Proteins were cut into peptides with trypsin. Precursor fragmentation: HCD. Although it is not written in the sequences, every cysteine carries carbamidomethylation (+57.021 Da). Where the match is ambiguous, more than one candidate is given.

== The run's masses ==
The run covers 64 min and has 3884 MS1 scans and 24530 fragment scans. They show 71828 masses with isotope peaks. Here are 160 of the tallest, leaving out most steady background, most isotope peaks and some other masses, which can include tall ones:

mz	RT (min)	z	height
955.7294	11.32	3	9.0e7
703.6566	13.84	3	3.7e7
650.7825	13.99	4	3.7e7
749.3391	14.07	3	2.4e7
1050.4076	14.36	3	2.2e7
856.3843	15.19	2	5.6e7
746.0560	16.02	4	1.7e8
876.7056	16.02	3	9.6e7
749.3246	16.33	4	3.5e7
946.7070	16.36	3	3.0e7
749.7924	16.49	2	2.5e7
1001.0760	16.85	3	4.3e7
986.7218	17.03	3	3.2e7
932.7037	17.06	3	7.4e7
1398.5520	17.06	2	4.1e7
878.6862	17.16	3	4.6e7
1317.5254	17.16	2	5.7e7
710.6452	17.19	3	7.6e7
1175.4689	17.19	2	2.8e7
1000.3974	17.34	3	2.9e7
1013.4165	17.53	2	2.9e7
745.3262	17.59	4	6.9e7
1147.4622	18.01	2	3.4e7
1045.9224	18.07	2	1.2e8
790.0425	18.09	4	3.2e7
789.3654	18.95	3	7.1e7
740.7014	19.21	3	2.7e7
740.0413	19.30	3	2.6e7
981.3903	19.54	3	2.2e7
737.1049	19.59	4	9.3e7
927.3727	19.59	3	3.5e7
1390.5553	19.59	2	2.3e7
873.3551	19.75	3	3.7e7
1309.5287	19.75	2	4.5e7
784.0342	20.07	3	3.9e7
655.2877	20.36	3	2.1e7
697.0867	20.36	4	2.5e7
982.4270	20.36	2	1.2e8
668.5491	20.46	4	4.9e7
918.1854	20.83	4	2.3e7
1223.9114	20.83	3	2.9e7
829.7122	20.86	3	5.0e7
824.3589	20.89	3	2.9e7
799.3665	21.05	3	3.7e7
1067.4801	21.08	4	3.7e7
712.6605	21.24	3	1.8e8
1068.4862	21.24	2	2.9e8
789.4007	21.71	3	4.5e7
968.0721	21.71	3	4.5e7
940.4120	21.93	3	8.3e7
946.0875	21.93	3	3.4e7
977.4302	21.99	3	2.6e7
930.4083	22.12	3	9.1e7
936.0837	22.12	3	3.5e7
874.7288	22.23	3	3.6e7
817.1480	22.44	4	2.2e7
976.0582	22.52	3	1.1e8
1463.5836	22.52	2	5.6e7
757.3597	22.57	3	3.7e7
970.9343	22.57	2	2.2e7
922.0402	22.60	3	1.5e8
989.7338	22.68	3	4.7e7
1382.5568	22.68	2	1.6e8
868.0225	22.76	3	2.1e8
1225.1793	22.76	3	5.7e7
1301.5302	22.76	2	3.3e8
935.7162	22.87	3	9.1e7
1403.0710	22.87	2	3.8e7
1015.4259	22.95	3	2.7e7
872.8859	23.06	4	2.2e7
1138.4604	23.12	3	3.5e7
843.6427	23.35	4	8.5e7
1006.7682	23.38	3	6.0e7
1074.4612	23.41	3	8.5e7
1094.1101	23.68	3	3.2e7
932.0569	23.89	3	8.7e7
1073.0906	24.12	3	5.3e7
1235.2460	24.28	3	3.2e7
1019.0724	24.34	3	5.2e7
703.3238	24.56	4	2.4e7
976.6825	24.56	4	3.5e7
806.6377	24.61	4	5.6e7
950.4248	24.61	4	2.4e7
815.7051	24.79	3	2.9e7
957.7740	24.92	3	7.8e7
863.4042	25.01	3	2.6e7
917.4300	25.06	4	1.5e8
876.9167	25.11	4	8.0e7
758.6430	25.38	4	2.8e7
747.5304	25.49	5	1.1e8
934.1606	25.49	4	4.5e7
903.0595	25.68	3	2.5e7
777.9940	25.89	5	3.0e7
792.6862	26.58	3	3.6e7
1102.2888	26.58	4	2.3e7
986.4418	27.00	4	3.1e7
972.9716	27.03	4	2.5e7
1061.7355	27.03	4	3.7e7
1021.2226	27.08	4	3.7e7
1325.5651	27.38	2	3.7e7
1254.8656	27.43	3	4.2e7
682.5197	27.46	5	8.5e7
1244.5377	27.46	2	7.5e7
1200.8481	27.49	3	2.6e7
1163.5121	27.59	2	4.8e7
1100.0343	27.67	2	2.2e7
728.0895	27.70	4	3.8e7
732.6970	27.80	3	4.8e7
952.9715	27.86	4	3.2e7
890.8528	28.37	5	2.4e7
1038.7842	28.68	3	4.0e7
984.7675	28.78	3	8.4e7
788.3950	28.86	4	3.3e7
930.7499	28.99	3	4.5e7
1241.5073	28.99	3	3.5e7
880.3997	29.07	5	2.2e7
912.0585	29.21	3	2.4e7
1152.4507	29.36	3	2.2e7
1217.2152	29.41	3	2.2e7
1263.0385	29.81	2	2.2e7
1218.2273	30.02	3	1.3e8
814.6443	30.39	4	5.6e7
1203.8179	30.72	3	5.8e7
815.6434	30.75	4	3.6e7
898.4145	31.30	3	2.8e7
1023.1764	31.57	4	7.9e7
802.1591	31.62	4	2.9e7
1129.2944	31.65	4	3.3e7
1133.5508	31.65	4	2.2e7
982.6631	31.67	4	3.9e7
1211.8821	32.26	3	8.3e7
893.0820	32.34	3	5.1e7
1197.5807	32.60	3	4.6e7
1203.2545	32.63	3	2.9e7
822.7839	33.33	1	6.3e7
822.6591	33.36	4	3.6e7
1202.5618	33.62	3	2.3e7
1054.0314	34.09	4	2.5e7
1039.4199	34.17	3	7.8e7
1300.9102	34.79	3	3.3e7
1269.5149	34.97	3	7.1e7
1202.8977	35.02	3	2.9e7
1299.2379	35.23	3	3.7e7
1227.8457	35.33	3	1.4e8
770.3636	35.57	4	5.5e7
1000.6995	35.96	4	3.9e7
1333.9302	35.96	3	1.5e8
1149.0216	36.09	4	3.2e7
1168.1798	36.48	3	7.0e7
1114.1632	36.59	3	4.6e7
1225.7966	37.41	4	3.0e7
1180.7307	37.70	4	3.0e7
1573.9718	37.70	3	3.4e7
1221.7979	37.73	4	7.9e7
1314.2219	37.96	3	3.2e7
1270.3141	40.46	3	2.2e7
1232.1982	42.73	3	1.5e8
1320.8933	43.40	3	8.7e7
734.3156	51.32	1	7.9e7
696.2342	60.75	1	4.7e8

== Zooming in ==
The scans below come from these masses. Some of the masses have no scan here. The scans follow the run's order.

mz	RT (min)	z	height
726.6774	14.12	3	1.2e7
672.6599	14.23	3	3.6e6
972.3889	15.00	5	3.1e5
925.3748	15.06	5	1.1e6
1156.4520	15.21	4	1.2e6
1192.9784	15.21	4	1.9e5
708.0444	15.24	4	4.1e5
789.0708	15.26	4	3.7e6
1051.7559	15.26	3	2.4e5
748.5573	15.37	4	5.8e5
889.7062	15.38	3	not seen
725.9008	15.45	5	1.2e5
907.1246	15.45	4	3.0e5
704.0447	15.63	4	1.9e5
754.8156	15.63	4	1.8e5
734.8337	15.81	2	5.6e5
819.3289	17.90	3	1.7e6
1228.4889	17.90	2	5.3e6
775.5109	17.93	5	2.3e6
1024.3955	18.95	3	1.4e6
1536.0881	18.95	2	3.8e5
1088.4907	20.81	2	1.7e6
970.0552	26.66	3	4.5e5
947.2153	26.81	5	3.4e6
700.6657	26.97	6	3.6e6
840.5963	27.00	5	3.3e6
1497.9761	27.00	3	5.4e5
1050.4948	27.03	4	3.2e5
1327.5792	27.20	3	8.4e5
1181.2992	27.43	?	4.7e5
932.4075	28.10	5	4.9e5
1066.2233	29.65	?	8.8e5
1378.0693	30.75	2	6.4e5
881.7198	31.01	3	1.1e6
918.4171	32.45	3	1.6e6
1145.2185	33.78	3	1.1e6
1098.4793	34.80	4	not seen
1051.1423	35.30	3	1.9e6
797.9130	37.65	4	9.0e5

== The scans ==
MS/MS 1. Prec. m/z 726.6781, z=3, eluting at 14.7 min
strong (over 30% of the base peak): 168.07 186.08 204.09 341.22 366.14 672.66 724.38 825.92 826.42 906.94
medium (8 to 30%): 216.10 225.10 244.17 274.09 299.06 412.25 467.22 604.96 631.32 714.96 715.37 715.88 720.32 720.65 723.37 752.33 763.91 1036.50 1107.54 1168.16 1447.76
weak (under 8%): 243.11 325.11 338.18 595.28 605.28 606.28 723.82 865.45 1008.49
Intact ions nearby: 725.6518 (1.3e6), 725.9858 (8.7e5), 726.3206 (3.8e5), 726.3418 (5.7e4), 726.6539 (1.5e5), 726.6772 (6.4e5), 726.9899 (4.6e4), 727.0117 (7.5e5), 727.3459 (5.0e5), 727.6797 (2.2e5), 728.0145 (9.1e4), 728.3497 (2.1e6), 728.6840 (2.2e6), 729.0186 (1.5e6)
Annotation: {"244.17": "y2", "341.22": "y3", "412.25": "y4", "225.10": "b2", "338.18": "b3", "467.22": "b4", "595.28": "b5", "723.37": "b6", "1036.50": "b9", "1107.54": "b10", "168.07": "ox HexNAc-2H2O", "186.08": "ox HexNAc-H2O", "204.09": "ox HexNAc", "366.14": "ox HexHexNAc", "724.38": "Y0^2+", "825.92": "Y1^2+", "1447.76": "Y0", "826.42": "Y1^2+ isotope"}
Shortlist:
1. HSLEQKPTDAPPK plus O-linked sugar of composition HexNAc2Hex2 (+730.264 Da), site not determined - strong

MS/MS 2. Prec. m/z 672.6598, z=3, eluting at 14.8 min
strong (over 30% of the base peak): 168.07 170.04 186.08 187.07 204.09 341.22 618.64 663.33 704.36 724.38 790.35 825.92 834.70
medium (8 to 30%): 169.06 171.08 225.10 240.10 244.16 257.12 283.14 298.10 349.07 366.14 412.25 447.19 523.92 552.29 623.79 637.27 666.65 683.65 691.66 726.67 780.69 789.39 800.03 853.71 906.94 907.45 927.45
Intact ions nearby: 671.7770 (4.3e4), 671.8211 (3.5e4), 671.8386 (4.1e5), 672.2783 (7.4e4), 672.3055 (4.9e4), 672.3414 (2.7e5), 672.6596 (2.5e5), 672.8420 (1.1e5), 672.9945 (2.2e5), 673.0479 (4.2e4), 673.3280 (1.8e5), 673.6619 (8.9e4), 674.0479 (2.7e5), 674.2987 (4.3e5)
Annotation: none
Shortlist: unassigned

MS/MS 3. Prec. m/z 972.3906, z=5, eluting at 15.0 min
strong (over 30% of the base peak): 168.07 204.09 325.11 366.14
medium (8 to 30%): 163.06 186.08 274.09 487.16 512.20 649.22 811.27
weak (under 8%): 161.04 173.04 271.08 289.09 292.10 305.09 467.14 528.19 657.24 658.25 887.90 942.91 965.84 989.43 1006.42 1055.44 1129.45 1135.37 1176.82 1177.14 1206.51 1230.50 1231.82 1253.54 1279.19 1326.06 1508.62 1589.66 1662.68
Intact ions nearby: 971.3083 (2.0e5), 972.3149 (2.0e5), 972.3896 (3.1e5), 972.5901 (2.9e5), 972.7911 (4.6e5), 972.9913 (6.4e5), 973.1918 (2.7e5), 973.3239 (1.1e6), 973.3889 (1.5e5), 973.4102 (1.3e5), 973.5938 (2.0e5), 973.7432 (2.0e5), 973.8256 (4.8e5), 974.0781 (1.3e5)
Annotation: none
Shortlist: none found

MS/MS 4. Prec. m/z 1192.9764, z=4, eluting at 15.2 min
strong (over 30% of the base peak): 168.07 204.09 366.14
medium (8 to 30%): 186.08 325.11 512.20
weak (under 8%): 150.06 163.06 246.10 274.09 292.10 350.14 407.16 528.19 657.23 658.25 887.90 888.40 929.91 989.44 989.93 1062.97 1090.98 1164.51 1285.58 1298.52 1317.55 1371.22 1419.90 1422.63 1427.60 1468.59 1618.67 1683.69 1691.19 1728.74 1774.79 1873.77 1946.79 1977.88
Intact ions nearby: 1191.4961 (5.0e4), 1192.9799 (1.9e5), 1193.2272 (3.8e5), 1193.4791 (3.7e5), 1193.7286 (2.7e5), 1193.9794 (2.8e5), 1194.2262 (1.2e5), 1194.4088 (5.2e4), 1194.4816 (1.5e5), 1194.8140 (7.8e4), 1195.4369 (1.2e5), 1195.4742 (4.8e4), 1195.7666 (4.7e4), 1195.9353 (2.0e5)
Annotation: none
Shortlist: none found

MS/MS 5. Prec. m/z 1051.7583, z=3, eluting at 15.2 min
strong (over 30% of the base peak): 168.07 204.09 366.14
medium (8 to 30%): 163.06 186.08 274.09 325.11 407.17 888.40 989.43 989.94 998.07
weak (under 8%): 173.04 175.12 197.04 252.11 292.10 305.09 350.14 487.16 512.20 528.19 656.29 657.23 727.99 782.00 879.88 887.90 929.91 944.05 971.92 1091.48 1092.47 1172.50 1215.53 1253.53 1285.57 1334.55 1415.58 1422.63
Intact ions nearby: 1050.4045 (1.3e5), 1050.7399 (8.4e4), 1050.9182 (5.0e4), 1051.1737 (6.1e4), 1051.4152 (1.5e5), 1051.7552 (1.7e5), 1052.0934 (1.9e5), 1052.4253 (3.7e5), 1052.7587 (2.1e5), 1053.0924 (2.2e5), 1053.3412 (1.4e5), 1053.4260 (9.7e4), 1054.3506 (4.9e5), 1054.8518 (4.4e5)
Annotation: {"175.12": "y1", "656.29": "y5", "1285.57": "y11", "1422.63": "y12", "252.11": "b2", "168.07": "ox HexNAc-2H2O", "186.08": "ox HexNAc-H2O", "204.09": "ox HexNAc", "366.14": "ox HexHexNAc", "528.19": "ox Hex2HexNAc", "887.90": "Y0^2+", "989.43": "Y1^2+", "888.40": "Y0^2+ isotope", "989.94": "Y1^2+ isotope"}
Shortlist:
1. NHTHGACLVECPSHR with an N-glycan of about 1378 Da, composition not settled - strong

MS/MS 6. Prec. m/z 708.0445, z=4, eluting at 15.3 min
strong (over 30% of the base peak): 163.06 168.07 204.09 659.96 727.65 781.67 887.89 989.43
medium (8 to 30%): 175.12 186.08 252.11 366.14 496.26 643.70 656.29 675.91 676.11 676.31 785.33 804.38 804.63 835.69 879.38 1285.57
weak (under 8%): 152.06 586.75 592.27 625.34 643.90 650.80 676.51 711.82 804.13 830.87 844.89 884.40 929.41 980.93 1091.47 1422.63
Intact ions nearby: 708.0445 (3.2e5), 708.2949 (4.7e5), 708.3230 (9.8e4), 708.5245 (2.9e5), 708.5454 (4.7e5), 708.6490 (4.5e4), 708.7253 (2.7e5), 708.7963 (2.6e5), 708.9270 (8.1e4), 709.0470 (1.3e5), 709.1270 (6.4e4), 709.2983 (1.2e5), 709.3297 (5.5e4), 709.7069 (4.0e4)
Annotation: {"175.12": "y1", "496.26": "y4", "656.29": "y5", "785.33": "y6", "884.40": "y7", "1285.57": "y11", "1422.63": "y12", "711.82": "y12^2+", "830.87": "y14^2+", "252.11": "b2", "168.07": "ox HexNAc-2H2O", "186.08": "ox HexNAc-H2O", "204.09": "ox HexNAc", "366.14": "ox HexHexNAc", "592.27": "Y0^3+", "659.96": "Y1^3+", "727.65": "Y2^3+", "781.67": "Y3^3+", "835.69": "Y4^3+", "887.89": "Y0^2+", "989.43": "Y1^2+"}
Shortlist:
1. NHTHGACLVECPSHR, glycosylated (about 1054 Da of glycan, composition uncertain) - strong

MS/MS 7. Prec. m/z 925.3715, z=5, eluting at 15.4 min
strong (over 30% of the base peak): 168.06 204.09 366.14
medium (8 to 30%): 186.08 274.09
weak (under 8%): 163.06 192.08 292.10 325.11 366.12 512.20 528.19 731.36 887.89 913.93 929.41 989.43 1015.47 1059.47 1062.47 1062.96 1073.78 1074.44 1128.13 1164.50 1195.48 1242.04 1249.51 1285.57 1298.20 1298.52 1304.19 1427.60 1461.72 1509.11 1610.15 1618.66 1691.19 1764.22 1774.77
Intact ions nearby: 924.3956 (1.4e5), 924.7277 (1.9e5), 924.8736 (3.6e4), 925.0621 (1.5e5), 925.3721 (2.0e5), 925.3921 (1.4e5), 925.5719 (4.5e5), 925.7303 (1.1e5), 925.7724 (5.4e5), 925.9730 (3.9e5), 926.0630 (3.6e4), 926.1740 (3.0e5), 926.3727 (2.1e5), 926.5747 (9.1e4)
Annotation: none
Shortlist: unassigned

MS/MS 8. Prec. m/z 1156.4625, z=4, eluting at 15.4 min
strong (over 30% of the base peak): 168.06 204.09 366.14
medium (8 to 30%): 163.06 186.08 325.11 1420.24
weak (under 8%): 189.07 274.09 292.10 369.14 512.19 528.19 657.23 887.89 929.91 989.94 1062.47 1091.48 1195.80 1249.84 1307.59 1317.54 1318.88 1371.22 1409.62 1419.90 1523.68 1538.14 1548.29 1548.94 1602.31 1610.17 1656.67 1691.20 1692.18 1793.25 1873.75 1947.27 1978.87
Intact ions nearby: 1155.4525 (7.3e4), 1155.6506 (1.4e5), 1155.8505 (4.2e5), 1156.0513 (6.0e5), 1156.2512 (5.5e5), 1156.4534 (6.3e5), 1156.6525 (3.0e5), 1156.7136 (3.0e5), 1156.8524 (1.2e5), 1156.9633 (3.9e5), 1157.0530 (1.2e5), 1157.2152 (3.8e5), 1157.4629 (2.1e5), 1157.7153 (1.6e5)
Annotation: none
Shortlist: not identified

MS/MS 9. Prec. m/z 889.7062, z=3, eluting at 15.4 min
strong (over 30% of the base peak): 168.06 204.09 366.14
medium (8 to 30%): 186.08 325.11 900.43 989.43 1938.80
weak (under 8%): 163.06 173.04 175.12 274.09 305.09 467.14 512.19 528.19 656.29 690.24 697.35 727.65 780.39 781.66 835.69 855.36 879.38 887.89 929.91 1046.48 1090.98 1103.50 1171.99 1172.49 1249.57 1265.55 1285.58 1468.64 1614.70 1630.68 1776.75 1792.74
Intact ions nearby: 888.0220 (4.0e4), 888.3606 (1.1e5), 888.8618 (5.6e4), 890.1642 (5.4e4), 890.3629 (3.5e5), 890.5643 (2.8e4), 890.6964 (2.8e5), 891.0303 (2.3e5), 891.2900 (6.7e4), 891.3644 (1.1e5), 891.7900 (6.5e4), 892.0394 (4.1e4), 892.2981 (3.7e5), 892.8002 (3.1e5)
Annotation: {"175.12": "y1", "656.29": "y5", "1285.58": "y11", "168.06": "ox HexNAc-2H2O", "186.08": "ox HexNAc-H2O", "204.09": "ox HexNAc", "366.14": "ox HexHexNAc", "528.19": "ox Hex2HexNAc", "727.65": "Y2^3+", "781.66": "Y3^3+", "835.69": "Y4^3+", "887.89": "Y0^2+", "989.43": "Y1^2+", "1090.98": "Y2^2+", "1171.99": "Y3^2+", "1172.49": "Y3^2+ isotope"}
Shortlist:
1. NHTHGACLVECPSHR carrying about 892 Da of N-glycan of unsettled composition - strong

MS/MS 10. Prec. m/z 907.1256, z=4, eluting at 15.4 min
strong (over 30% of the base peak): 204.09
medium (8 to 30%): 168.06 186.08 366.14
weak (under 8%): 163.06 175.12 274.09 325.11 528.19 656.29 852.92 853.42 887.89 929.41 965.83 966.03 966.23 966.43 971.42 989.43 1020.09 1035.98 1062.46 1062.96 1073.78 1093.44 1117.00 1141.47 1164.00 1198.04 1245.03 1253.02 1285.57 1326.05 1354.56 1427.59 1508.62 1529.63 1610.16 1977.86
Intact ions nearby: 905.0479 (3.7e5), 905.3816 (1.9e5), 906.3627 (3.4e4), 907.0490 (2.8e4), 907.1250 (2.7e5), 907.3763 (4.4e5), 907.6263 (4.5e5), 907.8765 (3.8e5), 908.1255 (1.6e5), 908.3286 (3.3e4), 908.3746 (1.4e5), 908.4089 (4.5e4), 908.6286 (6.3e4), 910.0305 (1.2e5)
Annotation: {"175.12": "y1", "656.29": "y5", "1285.57": "y11", "168.06": "ox HexNAc-2H2O", "186.08": "ox HexNAc-H2O", "204.09": "ox HexNAc", "366.14": "ox HexHexNAc", "528.19": "ox Hex2HexNAc", "887.89": "Y0^2+", "989.43": "Y1^2+", "1062.46": "Y1+Fuc^2+", "1164.00": "Y2+Fuc^2+", "1253.02": "Y4^2+", "1977.86": "Y1", "1062.96": "Y1+Fuc^2+ isotope"}
Shortlist:
1. N[Glycan:HexNAc6Hex3Fuc1]HTHGACLVECPSHR - strong

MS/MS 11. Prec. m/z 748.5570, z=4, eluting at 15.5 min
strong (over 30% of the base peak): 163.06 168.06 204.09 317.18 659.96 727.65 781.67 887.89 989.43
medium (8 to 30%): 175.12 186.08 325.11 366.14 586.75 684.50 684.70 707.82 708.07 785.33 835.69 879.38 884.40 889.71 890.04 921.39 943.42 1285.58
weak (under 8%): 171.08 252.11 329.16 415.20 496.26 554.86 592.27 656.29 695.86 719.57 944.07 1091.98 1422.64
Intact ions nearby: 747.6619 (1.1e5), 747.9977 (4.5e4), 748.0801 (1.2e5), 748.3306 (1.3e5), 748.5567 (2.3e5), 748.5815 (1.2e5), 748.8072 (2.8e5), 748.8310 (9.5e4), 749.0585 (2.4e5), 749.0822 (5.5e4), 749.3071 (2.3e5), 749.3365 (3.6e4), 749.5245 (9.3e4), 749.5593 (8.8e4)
Annotation: {"175.12": "y1", "496.26": "y4", "656.29": "y5", "785.33": "y6", "884.40": "y7", "1285.58": "y11", "1422.64": "y12", "252.11": "b2", "168.06": "ox HexNAc-2H2O", "186.08": "ox HexNAc-H2O", "204.09": "ox HexNAc", "366.14": "ox HexHexNAc", "592.27": "Y0^3+", "659.96": "Y1^3+", "727.65": "Y2^3+", "781.67": "Y3^3+", "835.69": "Y4^3+", "887.89": "Y0^2+", "989.43": "Y1^2+"}
Shortlist:
1. N[Glycan:HexNAc2Hex5]HTHGACLVECPSHR - strong

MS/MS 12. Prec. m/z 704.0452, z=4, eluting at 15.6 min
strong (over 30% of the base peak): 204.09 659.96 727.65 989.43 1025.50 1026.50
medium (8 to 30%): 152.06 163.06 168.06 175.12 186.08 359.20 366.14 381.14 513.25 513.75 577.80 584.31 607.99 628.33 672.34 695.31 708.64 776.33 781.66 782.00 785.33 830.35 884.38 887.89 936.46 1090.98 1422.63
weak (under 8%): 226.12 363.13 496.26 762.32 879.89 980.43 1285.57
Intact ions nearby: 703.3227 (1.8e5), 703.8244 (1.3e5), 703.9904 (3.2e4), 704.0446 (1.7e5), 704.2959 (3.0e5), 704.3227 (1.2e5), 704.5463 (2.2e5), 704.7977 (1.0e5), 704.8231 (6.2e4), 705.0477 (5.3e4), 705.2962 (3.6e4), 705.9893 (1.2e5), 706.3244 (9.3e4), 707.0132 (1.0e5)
Annotation: {"175.12": "y1", "496.26": "y4", "785.33": "y6", "1285.57": "y11", "1422.63": "y12", "381.14": "b7-17^2+", "168.06": "ox HexNAc-2H2O", "186.08": "ox HexNAc-H2O", "204.09": "ox HexNAc", "366.14": "ox HexHexNAc", "659.96": "Y1^3+", "708.64": "Y1+Fuc^3+", "727.65": "Y2^3+", "776.33": "Y2+Fuc^3+", "781.66": "Y3^3+", "887.89": "Y0^2+", "989.43": "Y1^2+", "1090.98": "Y2^2+", "782.00": "Y3^3+ isotope"}
Shortlist:
1. N[Glycan:HexNAc2Hex3Fuc1]HTHGACLVECPSHR - strong

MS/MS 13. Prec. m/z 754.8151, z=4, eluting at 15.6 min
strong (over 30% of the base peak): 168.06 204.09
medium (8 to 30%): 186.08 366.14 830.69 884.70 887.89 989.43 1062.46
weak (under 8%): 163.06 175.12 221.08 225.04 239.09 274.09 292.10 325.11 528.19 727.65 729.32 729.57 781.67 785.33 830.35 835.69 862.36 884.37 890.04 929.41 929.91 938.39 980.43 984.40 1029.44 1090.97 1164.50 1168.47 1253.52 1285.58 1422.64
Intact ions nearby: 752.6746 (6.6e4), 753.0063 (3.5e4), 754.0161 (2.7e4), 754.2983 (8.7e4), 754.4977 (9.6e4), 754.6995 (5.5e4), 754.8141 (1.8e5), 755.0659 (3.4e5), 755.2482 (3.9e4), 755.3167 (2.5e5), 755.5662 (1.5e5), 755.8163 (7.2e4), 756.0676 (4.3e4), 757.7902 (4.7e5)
Annotation: {"175.12": "y1", "785.33": "y6", "1285.58": "y11", "1422.64": "y12", "168.06": "ox HexNAc-2H2O", "186.08": "ox HexNAc-H2O", "204.09": "ox HexNAc", "366.14": "ox HexHexNAc", "528.19": "ox Hex2HexNAc", "727.65": "Y2^3+", "781.67": "Y3^3+", "835.69": "Y4^3+", "887.89": "Y0^2+", "989.43": "Y1^2+", "1062.46": "Y1+Fuc^2+", "1090.97": "Y2^2+"}
Shortlist:
1. NHTHGACLVECPSHR carrying about 1241 Da of N-glycan of unsettled composition - strong

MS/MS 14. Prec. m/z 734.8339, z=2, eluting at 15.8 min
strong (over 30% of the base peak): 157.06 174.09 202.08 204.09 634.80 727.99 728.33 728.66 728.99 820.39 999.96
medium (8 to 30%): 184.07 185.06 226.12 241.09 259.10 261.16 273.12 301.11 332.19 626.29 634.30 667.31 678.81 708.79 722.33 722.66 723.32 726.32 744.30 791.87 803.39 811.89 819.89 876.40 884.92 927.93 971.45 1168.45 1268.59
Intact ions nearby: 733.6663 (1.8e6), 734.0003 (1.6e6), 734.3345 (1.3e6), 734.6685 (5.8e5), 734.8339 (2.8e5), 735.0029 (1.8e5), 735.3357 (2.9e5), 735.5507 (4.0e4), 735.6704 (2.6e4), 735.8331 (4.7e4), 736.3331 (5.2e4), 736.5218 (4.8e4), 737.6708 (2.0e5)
Annotation: {"261.16": "y2", "332.19": "y3", "634.30": "y12^2+", "202.08": "b3", "184.07": "b3-18", "174.09": "a3", "726.32": "precursor-17^2+", "634.80": "y12^2+ isotope"}
Shortlist:
1. GGSPGSHSHTTMANK - weak

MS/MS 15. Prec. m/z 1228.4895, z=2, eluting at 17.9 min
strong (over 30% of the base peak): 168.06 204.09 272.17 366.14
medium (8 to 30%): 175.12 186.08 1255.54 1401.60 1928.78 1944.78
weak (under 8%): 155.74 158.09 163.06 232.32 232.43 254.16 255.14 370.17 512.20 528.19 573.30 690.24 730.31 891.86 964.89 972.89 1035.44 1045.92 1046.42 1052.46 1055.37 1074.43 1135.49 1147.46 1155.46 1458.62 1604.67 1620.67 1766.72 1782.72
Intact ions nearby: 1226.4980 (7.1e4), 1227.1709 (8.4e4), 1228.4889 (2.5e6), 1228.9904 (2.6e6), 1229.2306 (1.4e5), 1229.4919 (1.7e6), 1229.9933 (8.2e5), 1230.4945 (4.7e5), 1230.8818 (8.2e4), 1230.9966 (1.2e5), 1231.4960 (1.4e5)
Annotation: {"175.12": "y1", "272.17": "y2", "573.30": "y5", "158.09": "y1-17", "254.16": "y2-18", "255.14": "y2-17", "370.17": "y3-17", "168.06": "ox HexNAc-2H2O", "186.08": "ox HexNAc-H2O", "204.09": "ox HexNAc", "366.14": "ox HexHexNAc", "512.20": "ox HexHexNAcFuc", "528.19": "ox Hex2HexNAc", "891.86": "Y4^2+", "972.89": "Y5^2+", "1052.46": "Y0", "1255.54": "Y1", "1401.60": "Y1+Fuc", "1458.62": "Y2", "1604.67": "Y2+Fuc", "1620.67": "Y3", "1782.72": "Y4", "1944.78": "Y5"}
Shortlist:
1. SYN[Glycan:HexNAc3Hex4Fuc1]DSVDPR - strong

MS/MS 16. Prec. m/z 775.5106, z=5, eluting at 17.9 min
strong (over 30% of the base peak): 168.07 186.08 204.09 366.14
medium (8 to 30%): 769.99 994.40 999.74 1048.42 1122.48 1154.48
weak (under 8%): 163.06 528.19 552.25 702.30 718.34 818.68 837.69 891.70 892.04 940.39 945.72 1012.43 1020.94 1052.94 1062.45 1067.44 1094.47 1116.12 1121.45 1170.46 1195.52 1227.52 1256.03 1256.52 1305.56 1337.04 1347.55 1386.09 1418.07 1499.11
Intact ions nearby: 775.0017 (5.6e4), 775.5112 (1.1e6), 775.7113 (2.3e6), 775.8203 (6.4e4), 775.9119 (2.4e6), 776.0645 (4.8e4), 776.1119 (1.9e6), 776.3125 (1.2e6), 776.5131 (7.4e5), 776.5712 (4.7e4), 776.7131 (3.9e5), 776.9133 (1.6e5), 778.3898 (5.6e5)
Annotation: none
Shortlist: unidentified

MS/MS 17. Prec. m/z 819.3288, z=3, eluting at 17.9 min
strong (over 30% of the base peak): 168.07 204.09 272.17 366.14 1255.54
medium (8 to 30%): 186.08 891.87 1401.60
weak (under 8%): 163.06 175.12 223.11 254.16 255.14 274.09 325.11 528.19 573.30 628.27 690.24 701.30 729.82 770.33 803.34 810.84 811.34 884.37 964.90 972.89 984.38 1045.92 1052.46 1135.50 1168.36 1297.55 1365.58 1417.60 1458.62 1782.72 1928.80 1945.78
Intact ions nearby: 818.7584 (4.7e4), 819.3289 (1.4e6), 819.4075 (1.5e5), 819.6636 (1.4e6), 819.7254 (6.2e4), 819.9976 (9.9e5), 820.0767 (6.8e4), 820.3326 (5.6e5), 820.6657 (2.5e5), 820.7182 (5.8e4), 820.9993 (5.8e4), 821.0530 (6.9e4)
Annotation: {"175.12": "y1", "272.17": "y2", "573.30": "y5", "254.16": "y2-18", "255.14": "y2-17", "223.11": "a2", "168.07": "ox HexNAc-2H2O", "186.08": "ox HexNAc-H2O", "204.09": "ox HexNAc", "366.14": "ox HexHexNAc", "528.19": "ox Hex2HexNAc", "628.27": "Y1^2+", "701.30": "Y1+Fuc^2+", "729.82": "Y2^2+", "810.84": "Y3^2+", "891.87": "Y4^2+", "972.89": "Y5^2+", "1052.46": "Y0", "1255.54": "Y1", "1401.60": "Y1+Fuc", "1458.62": "Y2", "1782.72": "Y4", "811.34": "Y3^2+ isotope"}
Shortlist:
1. SYN[Glycan:HexNAc3Hex4Fuc1]DSVDPR - strong

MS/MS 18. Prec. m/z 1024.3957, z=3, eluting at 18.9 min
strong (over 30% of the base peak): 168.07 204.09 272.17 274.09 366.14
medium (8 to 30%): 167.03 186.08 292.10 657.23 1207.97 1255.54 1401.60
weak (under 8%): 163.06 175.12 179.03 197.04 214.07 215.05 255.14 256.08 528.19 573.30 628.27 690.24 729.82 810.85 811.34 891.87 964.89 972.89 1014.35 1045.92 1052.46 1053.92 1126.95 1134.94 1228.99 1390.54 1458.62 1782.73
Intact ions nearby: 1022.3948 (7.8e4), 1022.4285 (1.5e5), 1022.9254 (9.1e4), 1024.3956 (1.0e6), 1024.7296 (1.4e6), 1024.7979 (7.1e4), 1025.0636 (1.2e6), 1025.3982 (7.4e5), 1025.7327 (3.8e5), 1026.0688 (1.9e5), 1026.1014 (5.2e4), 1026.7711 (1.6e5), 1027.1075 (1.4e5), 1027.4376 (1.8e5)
Annotation: {"175.12": "y1", "272.17": "y2", "573.30": "y5", "255.14": "y2-17", "168.07": "ox HexNAc-2H2O", "186.08": "ox HexNAc-H2O", "204.09": "ox HexNAc", "274.09": "ox NeuAc-H2O", "292.10": "ox NeuAc", "366.14": "ox HexHexNAc", "528.19": "ox Hex2HexNAc", "628.27": "Y1^2+", "657.23": "ox HexHexNAcNeuAc", "729.82": "Y2^2+", "810.85": "Y3^2+", "891.87": "Y4^2+", "972.89": "Y5^2+", "1052.46": "Y0", "1255.54": "Y1", "1401.60": "Y1+Fuc", "1458.62": "Y2", "1782.73": "Y4"}
Shortlist:
1. SYN[Glycan:HexNAc3Hex6Fuc1NeuAc1]DSVDPR - strong

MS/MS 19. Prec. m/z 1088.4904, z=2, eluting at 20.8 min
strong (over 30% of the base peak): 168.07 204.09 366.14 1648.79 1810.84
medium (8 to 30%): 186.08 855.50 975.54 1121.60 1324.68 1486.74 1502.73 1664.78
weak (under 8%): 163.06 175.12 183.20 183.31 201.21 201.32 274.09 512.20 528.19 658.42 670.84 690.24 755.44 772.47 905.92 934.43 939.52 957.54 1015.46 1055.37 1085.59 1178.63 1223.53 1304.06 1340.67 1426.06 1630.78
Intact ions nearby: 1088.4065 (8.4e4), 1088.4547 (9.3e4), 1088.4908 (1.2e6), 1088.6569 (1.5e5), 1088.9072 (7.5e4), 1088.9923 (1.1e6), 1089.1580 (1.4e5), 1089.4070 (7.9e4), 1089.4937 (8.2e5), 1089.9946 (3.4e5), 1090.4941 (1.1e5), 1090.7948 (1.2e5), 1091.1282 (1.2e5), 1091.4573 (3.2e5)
Annotation: {"175.12": "y1", "658.42": "y6", "168.07": "ox HexNAc-2H2O", "186.08": "ox HexNAc-H2O", "204.09": "ox HexNAc", "366.14": "ox HexHexNAc", "512.20": "ox HexHexNAcFuc", "528.19": "ox Hex2HexNAc", "670.84": "Y3^2+", "772.47": "Y0", "975.54": "Y1", "1121.60": "Y1+Fuc", "1178.63": "Y2", "1324.68": "Y2+Fuc", "1340.67": "Y3", "1502.73": "Y4", "1664.78": "Y5"}
Shortlist:
1. N[Glycan:HexNAc3Hex4Fuc1]GTLVIR - strong

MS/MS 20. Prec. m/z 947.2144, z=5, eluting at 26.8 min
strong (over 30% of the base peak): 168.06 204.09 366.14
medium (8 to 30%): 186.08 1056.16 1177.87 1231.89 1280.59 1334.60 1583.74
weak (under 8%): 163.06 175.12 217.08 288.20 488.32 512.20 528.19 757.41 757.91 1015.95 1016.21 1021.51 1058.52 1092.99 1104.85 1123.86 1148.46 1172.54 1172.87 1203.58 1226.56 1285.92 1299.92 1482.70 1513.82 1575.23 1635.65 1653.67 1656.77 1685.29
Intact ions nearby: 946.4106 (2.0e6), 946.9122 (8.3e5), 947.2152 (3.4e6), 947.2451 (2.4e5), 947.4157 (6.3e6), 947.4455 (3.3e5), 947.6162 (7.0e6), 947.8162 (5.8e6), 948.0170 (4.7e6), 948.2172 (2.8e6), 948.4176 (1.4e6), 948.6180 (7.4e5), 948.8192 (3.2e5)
Annotation: none
Shortlist: unknown

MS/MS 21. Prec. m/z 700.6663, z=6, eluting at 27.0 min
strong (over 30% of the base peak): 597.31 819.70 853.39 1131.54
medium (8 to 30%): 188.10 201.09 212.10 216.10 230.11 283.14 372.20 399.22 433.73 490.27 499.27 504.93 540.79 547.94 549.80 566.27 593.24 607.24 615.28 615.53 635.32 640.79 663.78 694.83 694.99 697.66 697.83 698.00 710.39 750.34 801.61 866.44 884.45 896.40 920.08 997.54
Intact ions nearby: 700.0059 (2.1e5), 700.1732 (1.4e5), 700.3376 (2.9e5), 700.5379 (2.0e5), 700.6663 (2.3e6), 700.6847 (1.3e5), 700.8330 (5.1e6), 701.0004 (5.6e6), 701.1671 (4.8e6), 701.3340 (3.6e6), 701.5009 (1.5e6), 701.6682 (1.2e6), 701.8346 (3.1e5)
Annotation: {"635.32": "y5", "750.34": "y6", "1131.54": "y10", "566.27": "y10^2+", "819.70": "y22^3+", "853.39": "y23^3+", "896.40": "y24^3+", "920.08": "y25^3+", "216.10": "b2", "372.20": "b3", "597.31": "b5", "710.39": "b6", "399.22": "b7^2+", "884.45": "b8", "997.54": "b9", "499.27": "b9^2+", "549.80": "b10^2+", "866.44": "b8-18", "433.73": "b8-18^2+", "490.27": "b9-18^2+", "540.79": "b10-18^2+", "188.10": "a2", "697.66": "precursor-18^6+", "697.83": "precursor-17^6+", "201.09": "int. AE", "212.10": "int. PN", "230.11": "int. TQ", "283.14": "int. PNA", "698.00": "precursor-17^6+ isotope"}
Shortlist:
1. NTRPQISSLTQSQAETPSGDMHQHEGHIPNAVDSCLQK - strong

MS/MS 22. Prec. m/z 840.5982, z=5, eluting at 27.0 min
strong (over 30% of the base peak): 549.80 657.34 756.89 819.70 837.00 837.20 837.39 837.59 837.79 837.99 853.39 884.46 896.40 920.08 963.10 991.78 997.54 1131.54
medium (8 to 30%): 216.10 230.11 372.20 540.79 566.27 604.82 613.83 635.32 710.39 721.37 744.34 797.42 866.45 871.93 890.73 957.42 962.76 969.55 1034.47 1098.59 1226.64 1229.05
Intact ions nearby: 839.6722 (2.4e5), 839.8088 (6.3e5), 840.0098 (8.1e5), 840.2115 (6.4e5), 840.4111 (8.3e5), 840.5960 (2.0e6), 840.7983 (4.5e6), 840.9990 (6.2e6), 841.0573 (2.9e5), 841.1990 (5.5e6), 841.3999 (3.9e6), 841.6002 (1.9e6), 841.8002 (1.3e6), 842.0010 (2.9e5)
The same neutral mass as scan 21, in a different charge state and at about the same time. Recurring here: scan 21's b10^2+, y5, y10, y10^2+, y22^3+, y23^3+, y24^3+ and y25^3+.
Annotation: {"635.32": "y5", "1131.54": "y10", "566.27": "y10^2+", "1229.05": "y22^2+", "819.70": "y22^3+", "853.39": "y23^3+", "896.40": "y24^3+", "920.08": "y25^3+", "962.76": "y26^3+", "991.78": "y27^3+", "1034.47": "y28^3+", "216.10": "b2", "372.20": "b3", "710.39": "b6", "797.42": "b7", "884.46": "b8", "997.54": "b9", "1098.59": "b10", "549.80": "b10^2+", "1226.64": "b11", "613.83": "b11^2+", "657.34": "b12^2+", "721.37": "b13^2+", "756.89": "b14^2+", "871.93": "b16^2+", "866.45": "b8-18", "540.79": "b10-18^2+", "604.82": "b11-18^2+", "969.55": "a9", "837.00": "precursor-18^5+", "837.20": "precursor-17^5+", "230.11": "int. TQ", "837.39": "precursor-17^5+ isotope", "837.59": "precursor-17^5+ 2nd isotope", "837.79": "precursor-17^5+ 3rd isotope", "963.10": "y26^3+ isotope"}
Shortlist:
1. NTRPQISSLTQSQAETPSGDMHQHEGHIPNAVDSCLQK - strong

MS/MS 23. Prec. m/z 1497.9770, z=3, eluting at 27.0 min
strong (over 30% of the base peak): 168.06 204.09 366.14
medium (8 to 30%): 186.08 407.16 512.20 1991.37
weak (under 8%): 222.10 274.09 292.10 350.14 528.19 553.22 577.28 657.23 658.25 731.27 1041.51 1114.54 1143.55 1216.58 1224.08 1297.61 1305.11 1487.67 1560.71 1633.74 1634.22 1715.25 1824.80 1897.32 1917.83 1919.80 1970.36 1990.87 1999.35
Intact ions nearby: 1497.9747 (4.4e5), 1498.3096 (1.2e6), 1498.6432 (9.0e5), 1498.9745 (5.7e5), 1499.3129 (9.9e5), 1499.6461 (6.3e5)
Annotation: none
Shortlist: none found

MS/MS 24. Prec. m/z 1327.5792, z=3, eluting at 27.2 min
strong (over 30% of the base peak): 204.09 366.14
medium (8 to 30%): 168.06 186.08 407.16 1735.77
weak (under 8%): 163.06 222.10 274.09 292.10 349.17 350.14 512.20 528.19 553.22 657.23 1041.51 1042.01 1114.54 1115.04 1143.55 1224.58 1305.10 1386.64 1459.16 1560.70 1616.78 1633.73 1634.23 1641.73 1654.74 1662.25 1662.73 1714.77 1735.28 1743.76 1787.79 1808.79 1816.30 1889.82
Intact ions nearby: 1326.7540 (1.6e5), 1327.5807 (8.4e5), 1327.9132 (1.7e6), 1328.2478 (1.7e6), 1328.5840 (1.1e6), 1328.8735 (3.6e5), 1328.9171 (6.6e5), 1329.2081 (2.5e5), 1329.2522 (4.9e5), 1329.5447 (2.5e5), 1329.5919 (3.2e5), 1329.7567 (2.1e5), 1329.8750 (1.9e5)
Annotation: none
Shortlist: no confident match

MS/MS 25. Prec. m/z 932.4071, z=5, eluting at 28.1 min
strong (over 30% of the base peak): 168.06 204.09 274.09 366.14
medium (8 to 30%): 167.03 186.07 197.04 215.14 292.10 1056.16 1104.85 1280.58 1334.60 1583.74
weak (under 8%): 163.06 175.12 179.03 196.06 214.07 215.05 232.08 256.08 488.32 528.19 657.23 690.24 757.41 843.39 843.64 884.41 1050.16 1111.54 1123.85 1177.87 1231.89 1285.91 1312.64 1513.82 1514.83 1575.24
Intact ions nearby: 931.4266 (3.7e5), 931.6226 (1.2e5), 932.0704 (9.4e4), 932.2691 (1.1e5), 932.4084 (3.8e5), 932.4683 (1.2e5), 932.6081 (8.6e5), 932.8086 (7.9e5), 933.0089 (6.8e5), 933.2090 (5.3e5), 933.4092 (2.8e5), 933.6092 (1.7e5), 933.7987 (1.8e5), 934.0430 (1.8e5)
Annotation: none
Shortlist: unassigned

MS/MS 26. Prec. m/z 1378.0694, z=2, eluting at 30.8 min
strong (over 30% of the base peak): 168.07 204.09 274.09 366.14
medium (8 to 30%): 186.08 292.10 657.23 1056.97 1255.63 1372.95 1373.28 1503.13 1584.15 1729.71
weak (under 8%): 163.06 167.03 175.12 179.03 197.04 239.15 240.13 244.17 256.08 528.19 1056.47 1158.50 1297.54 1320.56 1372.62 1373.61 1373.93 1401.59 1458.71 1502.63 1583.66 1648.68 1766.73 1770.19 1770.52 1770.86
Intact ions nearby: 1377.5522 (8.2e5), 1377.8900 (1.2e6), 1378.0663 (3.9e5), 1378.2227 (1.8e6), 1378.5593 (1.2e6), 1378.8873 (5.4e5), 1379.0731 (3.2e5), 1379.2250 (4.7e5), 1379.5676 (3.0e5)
Annotation: none
Shortlist: no reliable match

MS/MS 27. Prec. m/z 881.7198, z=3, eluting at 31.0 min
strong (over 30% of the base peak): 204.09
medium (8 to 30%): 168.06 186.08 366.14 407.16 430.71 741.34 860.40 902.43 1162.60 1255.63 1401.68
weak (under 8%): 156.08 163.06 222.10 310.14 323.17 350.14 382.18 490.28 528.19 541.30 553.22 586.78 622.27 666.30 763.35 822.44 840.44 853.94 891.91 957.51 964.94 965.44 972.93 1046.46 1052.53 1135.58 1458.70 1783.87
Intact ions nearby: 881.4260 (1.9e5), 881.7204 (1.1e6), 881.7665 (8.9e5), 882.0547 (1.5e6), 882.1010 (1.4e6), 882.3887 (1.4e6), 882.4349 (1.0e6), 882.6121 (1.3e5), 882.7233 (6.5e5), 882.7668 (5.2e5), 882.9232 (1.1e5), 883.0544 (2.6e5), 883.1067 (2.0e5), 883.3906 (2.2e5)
Annotation: none
Shortlist: not identified

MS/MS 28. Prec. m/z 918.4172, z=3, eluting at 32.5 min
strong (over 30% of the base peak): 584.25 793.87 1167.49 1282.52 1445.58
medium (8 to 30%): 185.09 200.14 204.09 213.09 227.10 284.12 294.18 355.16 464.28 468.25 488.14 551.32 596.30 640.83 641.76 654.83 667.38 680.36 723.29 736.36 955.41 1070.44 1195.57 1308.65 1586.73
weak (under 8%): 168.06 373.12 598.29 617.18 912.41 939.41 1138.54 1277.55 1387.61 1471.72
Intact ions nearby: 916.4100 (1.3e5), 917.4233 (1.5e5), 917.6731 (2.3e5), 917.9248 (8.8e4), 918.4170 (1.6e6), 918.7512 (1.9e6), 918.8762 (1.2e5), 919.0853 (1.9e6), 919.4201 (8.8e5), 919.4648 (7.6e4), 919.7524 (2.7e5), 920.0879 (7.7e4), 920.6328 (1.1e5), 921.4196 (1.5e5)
Annotation: {"294.18": "y2", "464.28": "y4", "551.32": "y5", "680.36": "y6", "955.41": "y8", "1070.44": "y9", "1167.49": "y10", "584.25": "y10^2+", "1282.52": "y11", "641.76": "y11^2+", "1445.58": "y12", "723.29": "y12^2+", "1277.55": "y23^2+", "200.14": "b2", "667.38": "b7", "1138.54": "b11", "1195.57": "b12", "598.29": "b12^2+", "1308.65": "b13", "654.83": "b13^2+", "1471.72": "b14", "736.36": "b14^2+", "1586.73": "b15", "793.87": "b15^2+", "912.41": "precursor-18^3+", "185.09": "int. DP-28", "213.09": "int. DP", "227.10": "int. PE", "284.12": "int. PEG", "355.16": "int. PEGA", "373.12": "int. PDC", "468.25": "int. PEGAL", "488.14": "int. DPDC", "617.18": "int. PDCDE"}
Shortlist:
1. AKPEGALQNNDGLYDPDCDESGLFK - very strong

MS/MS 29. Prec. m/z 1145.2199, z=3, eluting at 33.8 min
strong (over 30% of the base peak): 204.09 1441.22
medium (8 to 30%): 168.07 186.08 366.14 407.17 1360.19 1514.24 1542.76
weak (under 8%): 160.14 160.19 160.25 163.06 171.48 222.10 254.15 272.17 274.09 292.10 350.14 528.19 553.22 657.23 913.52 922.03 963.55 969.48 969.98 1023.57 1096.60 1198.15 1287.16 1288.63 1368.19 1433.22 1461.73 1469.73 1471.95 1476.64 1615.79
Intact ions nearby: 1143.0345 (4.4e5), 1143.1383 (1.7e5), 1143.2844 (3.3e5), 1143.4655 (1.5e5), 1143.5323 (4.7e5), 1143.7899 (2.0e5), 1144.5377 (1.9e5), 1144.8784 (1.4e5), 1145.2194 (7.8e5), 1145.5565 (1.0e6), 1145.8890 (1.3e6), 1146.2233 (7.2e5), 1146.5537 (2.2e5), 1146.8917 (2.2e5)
Annotation: none
Shortlist: none found

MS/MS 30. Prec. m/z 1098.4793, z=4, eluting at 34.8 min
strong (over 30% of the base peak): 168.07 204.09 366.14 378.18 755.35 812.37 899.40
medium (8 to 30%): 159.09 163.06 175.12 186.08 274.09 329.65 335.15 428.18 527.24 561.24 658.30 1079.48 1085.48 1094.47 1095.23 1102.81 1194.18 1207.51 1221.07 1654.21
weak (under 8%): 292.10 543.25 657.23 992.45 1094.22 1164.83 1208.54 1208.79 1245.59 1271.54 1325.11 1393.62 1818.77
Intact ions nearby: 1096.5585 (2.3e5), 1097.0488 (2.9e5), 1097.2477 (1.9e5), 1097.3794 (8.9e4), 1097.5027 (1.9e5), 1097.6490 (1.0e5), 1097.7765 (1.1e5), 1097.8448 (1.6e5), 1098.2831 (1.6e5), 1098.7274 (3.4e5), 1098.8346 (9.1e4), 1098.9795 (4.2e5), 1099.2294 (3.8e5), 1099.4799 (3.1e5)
Annotation: {"175.12": "y1", "335.15": "y2", "561.24": "y4", "658.30": "y5", "329.65": "y5^2+", "755.35": "y6", "378.18": "y6^2+", "812.37": "y7", "899.40": "y8", "1085.48": "y9", "543.25": "y9^2+", "1271.54": "y11", "1102.81": "b29^3+", "1164.83": "b30^3+", "1818.77": "b32^2+", "1094.22": "precursor-17^4+", "159.09": "imm. W", "1094.47": "precursor-17^4+ isotope"}
Shortlist:
1. QSVTYACNKGFTMIGEHSIYCTVNNDEGEWSGPPPECR - weak

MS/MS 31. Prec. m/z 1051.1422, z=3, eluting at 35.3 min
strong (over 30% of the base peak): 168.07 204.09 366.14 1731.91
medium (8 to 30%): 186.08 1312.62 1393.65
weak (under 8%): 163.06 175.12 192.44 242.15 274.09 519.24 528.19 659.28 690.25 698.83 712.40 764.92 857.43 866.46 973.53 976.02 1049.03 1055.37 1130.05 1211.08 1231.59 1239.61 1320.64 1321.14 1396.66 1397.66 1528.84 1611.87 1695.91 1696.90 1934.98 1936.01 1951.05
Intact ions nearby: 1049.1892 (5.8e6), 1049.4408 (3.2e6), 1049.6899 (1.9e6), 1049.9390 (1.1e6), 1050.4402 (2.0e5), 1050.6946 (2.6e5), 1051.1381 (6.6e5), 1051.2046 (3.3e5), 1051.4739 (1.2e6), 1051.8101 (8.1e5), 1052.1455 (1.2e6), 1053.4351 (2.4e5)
Annotation: {"175.12": "y1", "973.53": "y8", "242.15": "b3", "866.46": "b9-18", "168.07": "ox HexNAc-2H2O", "186.08": "ox HexNAc-H2O", "204.09": "ox HexNAc", "366.14": "ox HexHexNAc", "528.19": "ox Hex2HexNAc", "764.92": "Y0^2+", "1049.03": "Y3^2+", "1130.05": "Y4^2+", "1211.08": "Y5^2+", "1528.84": "Y0", "1731.91": "Y1", "1934.98": "Y2"}
Shortlist:
1. LGALNSSLQLLEDR plus an N-glycan near 1623 Da; its composition is open - strong

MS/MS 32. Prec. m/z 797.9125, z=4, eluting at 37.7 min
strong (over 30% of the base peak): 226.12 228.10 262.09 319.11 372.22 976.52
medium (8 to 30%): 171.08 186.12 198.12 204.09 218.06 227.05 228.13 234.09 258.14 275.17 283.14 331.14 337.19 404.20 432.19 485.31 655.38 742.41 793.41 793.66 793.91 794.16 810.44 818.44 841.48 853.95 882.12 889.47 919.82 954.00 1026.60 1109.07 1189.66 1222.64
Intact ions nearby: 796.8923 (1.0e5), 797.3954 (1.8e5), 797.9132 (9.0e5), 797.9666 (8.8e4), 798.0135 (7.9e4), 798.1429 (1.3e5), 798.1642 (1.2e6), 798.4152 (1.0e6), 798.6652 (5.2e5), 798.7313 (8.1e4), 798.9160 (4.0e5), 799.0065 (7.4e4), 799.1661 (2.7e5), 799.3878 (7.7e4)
Annotation: {"275.17": "y2", "372.22": "y3", "485.31": "y4", "742.41": "y6", "841.48": "y7", "1026.60": "y9", "1189.66": "y10", "810.44": "y14^2+", "853.95": "y15^2+", "889.47": "y16^2+", "882.12": "y23^3+", "919.82": "y24^3+", "976.52": "y26^3+", "262.09": "b2", "319.11": "b3", "432.19": "b4", "258.14": "y2-17", "234.09": "a2", "404.20": "a4", "793.41": "precursor-18^4+", "793.66": "precursor-17^4+", "186.12": "int. GK", "198.12": "int. PQ-28", "218.06": "int. CG", "226.12": "int. PQ", "228.13": "int. IN", "331.14": "int. CGL", "793.91": "precursor-17^4+ isotope", "794.16": "precursor-17^4+ 2nd isotope"}
Shortlist:
1. TCGLINSVKFYQASTSELYGKVQEIPQK - very strong

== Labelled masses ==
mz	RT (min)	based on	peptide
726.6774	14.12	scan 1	HSLEQKPTDAPPK + O-linked sugar of composition HexNAc2Hex2 (+730.264 Da) (site open)
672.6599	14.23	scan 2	unknown
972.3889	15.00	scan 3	unknown
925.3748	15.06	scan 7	unknown
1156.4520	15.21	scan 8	unknown
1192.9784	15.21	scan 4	unknown
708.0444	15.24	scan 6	NHTHGACLVECPSHR carrying about 1054 Da of N-glycan of unsettled composition
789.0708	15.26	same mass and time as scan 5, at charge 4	NHTHGACLVECPSHR with an N-glycan of about 1378 Da, composition not settled
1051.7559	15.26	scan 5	NHTHGACLVECPSHR plus an N-glycan near 1378 Da; its composition is open
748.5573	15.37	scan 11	N[Glycan:HexNAc2Hex5]HTHGACLVECPSHR
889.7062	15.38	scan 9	NHTHGACLVECPSHR with an N-glycan of about 892 Da, composition not settled
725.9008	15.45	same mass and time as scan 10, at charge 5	N[Glycan:HexNAc6Hex3Fuc1]HTHGACLVECPSHR
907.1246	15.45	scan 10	N[Glycan:HexNAc6Hex3Fuc1]HTHGACLVECPSHR
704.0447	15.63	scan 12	N[Glycan:HexNAc2Hex3Fuc1]HTHGACLVECPSHR
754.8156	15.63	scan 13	NHTHGACLVECPSHR, glycosylated (about 1241 Da of glycan, composition uncertain)
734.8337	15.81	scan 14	GGSPGSHSHTTMANK (only a guess)
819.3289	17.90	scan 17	SYN[Glycan:HexNAc3Hex4Fuc1]DSVDPR
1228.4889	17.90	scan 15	SYN[Glycan:HexNAc3Hex4Fuc1]DSVDPR
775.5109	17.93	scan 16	unknown
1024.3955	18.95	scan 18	SYN[Glycan:HexNAc3Hex6Fuc1NeuAc1]DSVDPR
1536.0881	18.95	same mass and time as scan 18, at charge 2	SYN[Glycan:HexNAc3Hex6Fuc1NeuAc1]DSVDPR
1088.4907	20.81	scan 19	N[Glycan:HexNAc3Hex4Fuc1]GTLVIR
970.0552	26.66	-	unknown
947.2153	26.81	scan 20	unknown
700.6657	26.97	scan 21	NTRPQISSLTQSQAETPSGDMHQHEGHIPNAVDSCLQK
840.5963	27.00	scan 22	NTRPQISSLTQSQAETPSGDMHQHEGHIPNAVDSCLQK
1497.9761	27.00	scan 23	unknown
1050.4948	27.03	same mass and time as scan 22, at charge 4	NTRPQISSLTQSQAETPSGDMHQHEGHIPNAVDSCLQK
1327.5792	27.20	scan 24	unknown
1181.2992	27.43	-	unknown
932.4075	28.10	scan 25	unknown
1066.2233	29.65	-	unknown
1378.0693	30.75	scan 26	unknown
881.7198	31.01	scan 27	unknown
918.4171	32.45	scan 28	AKPEGALQNNDGLYDPDCDESGLFK
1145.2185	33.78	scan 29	unknown
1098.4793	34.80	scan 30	QSVTYACNKGFTMIGEHSIYCTVNNDEGEWSGPPPECR (uncertain)
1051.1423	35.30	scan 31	LGALNSSLQLLEDR, glycosylated (about 1623 Da of glycan, composition uncertain)
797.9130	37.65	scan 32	TCGLINSVKFYQASTSELYGKVQEIPQK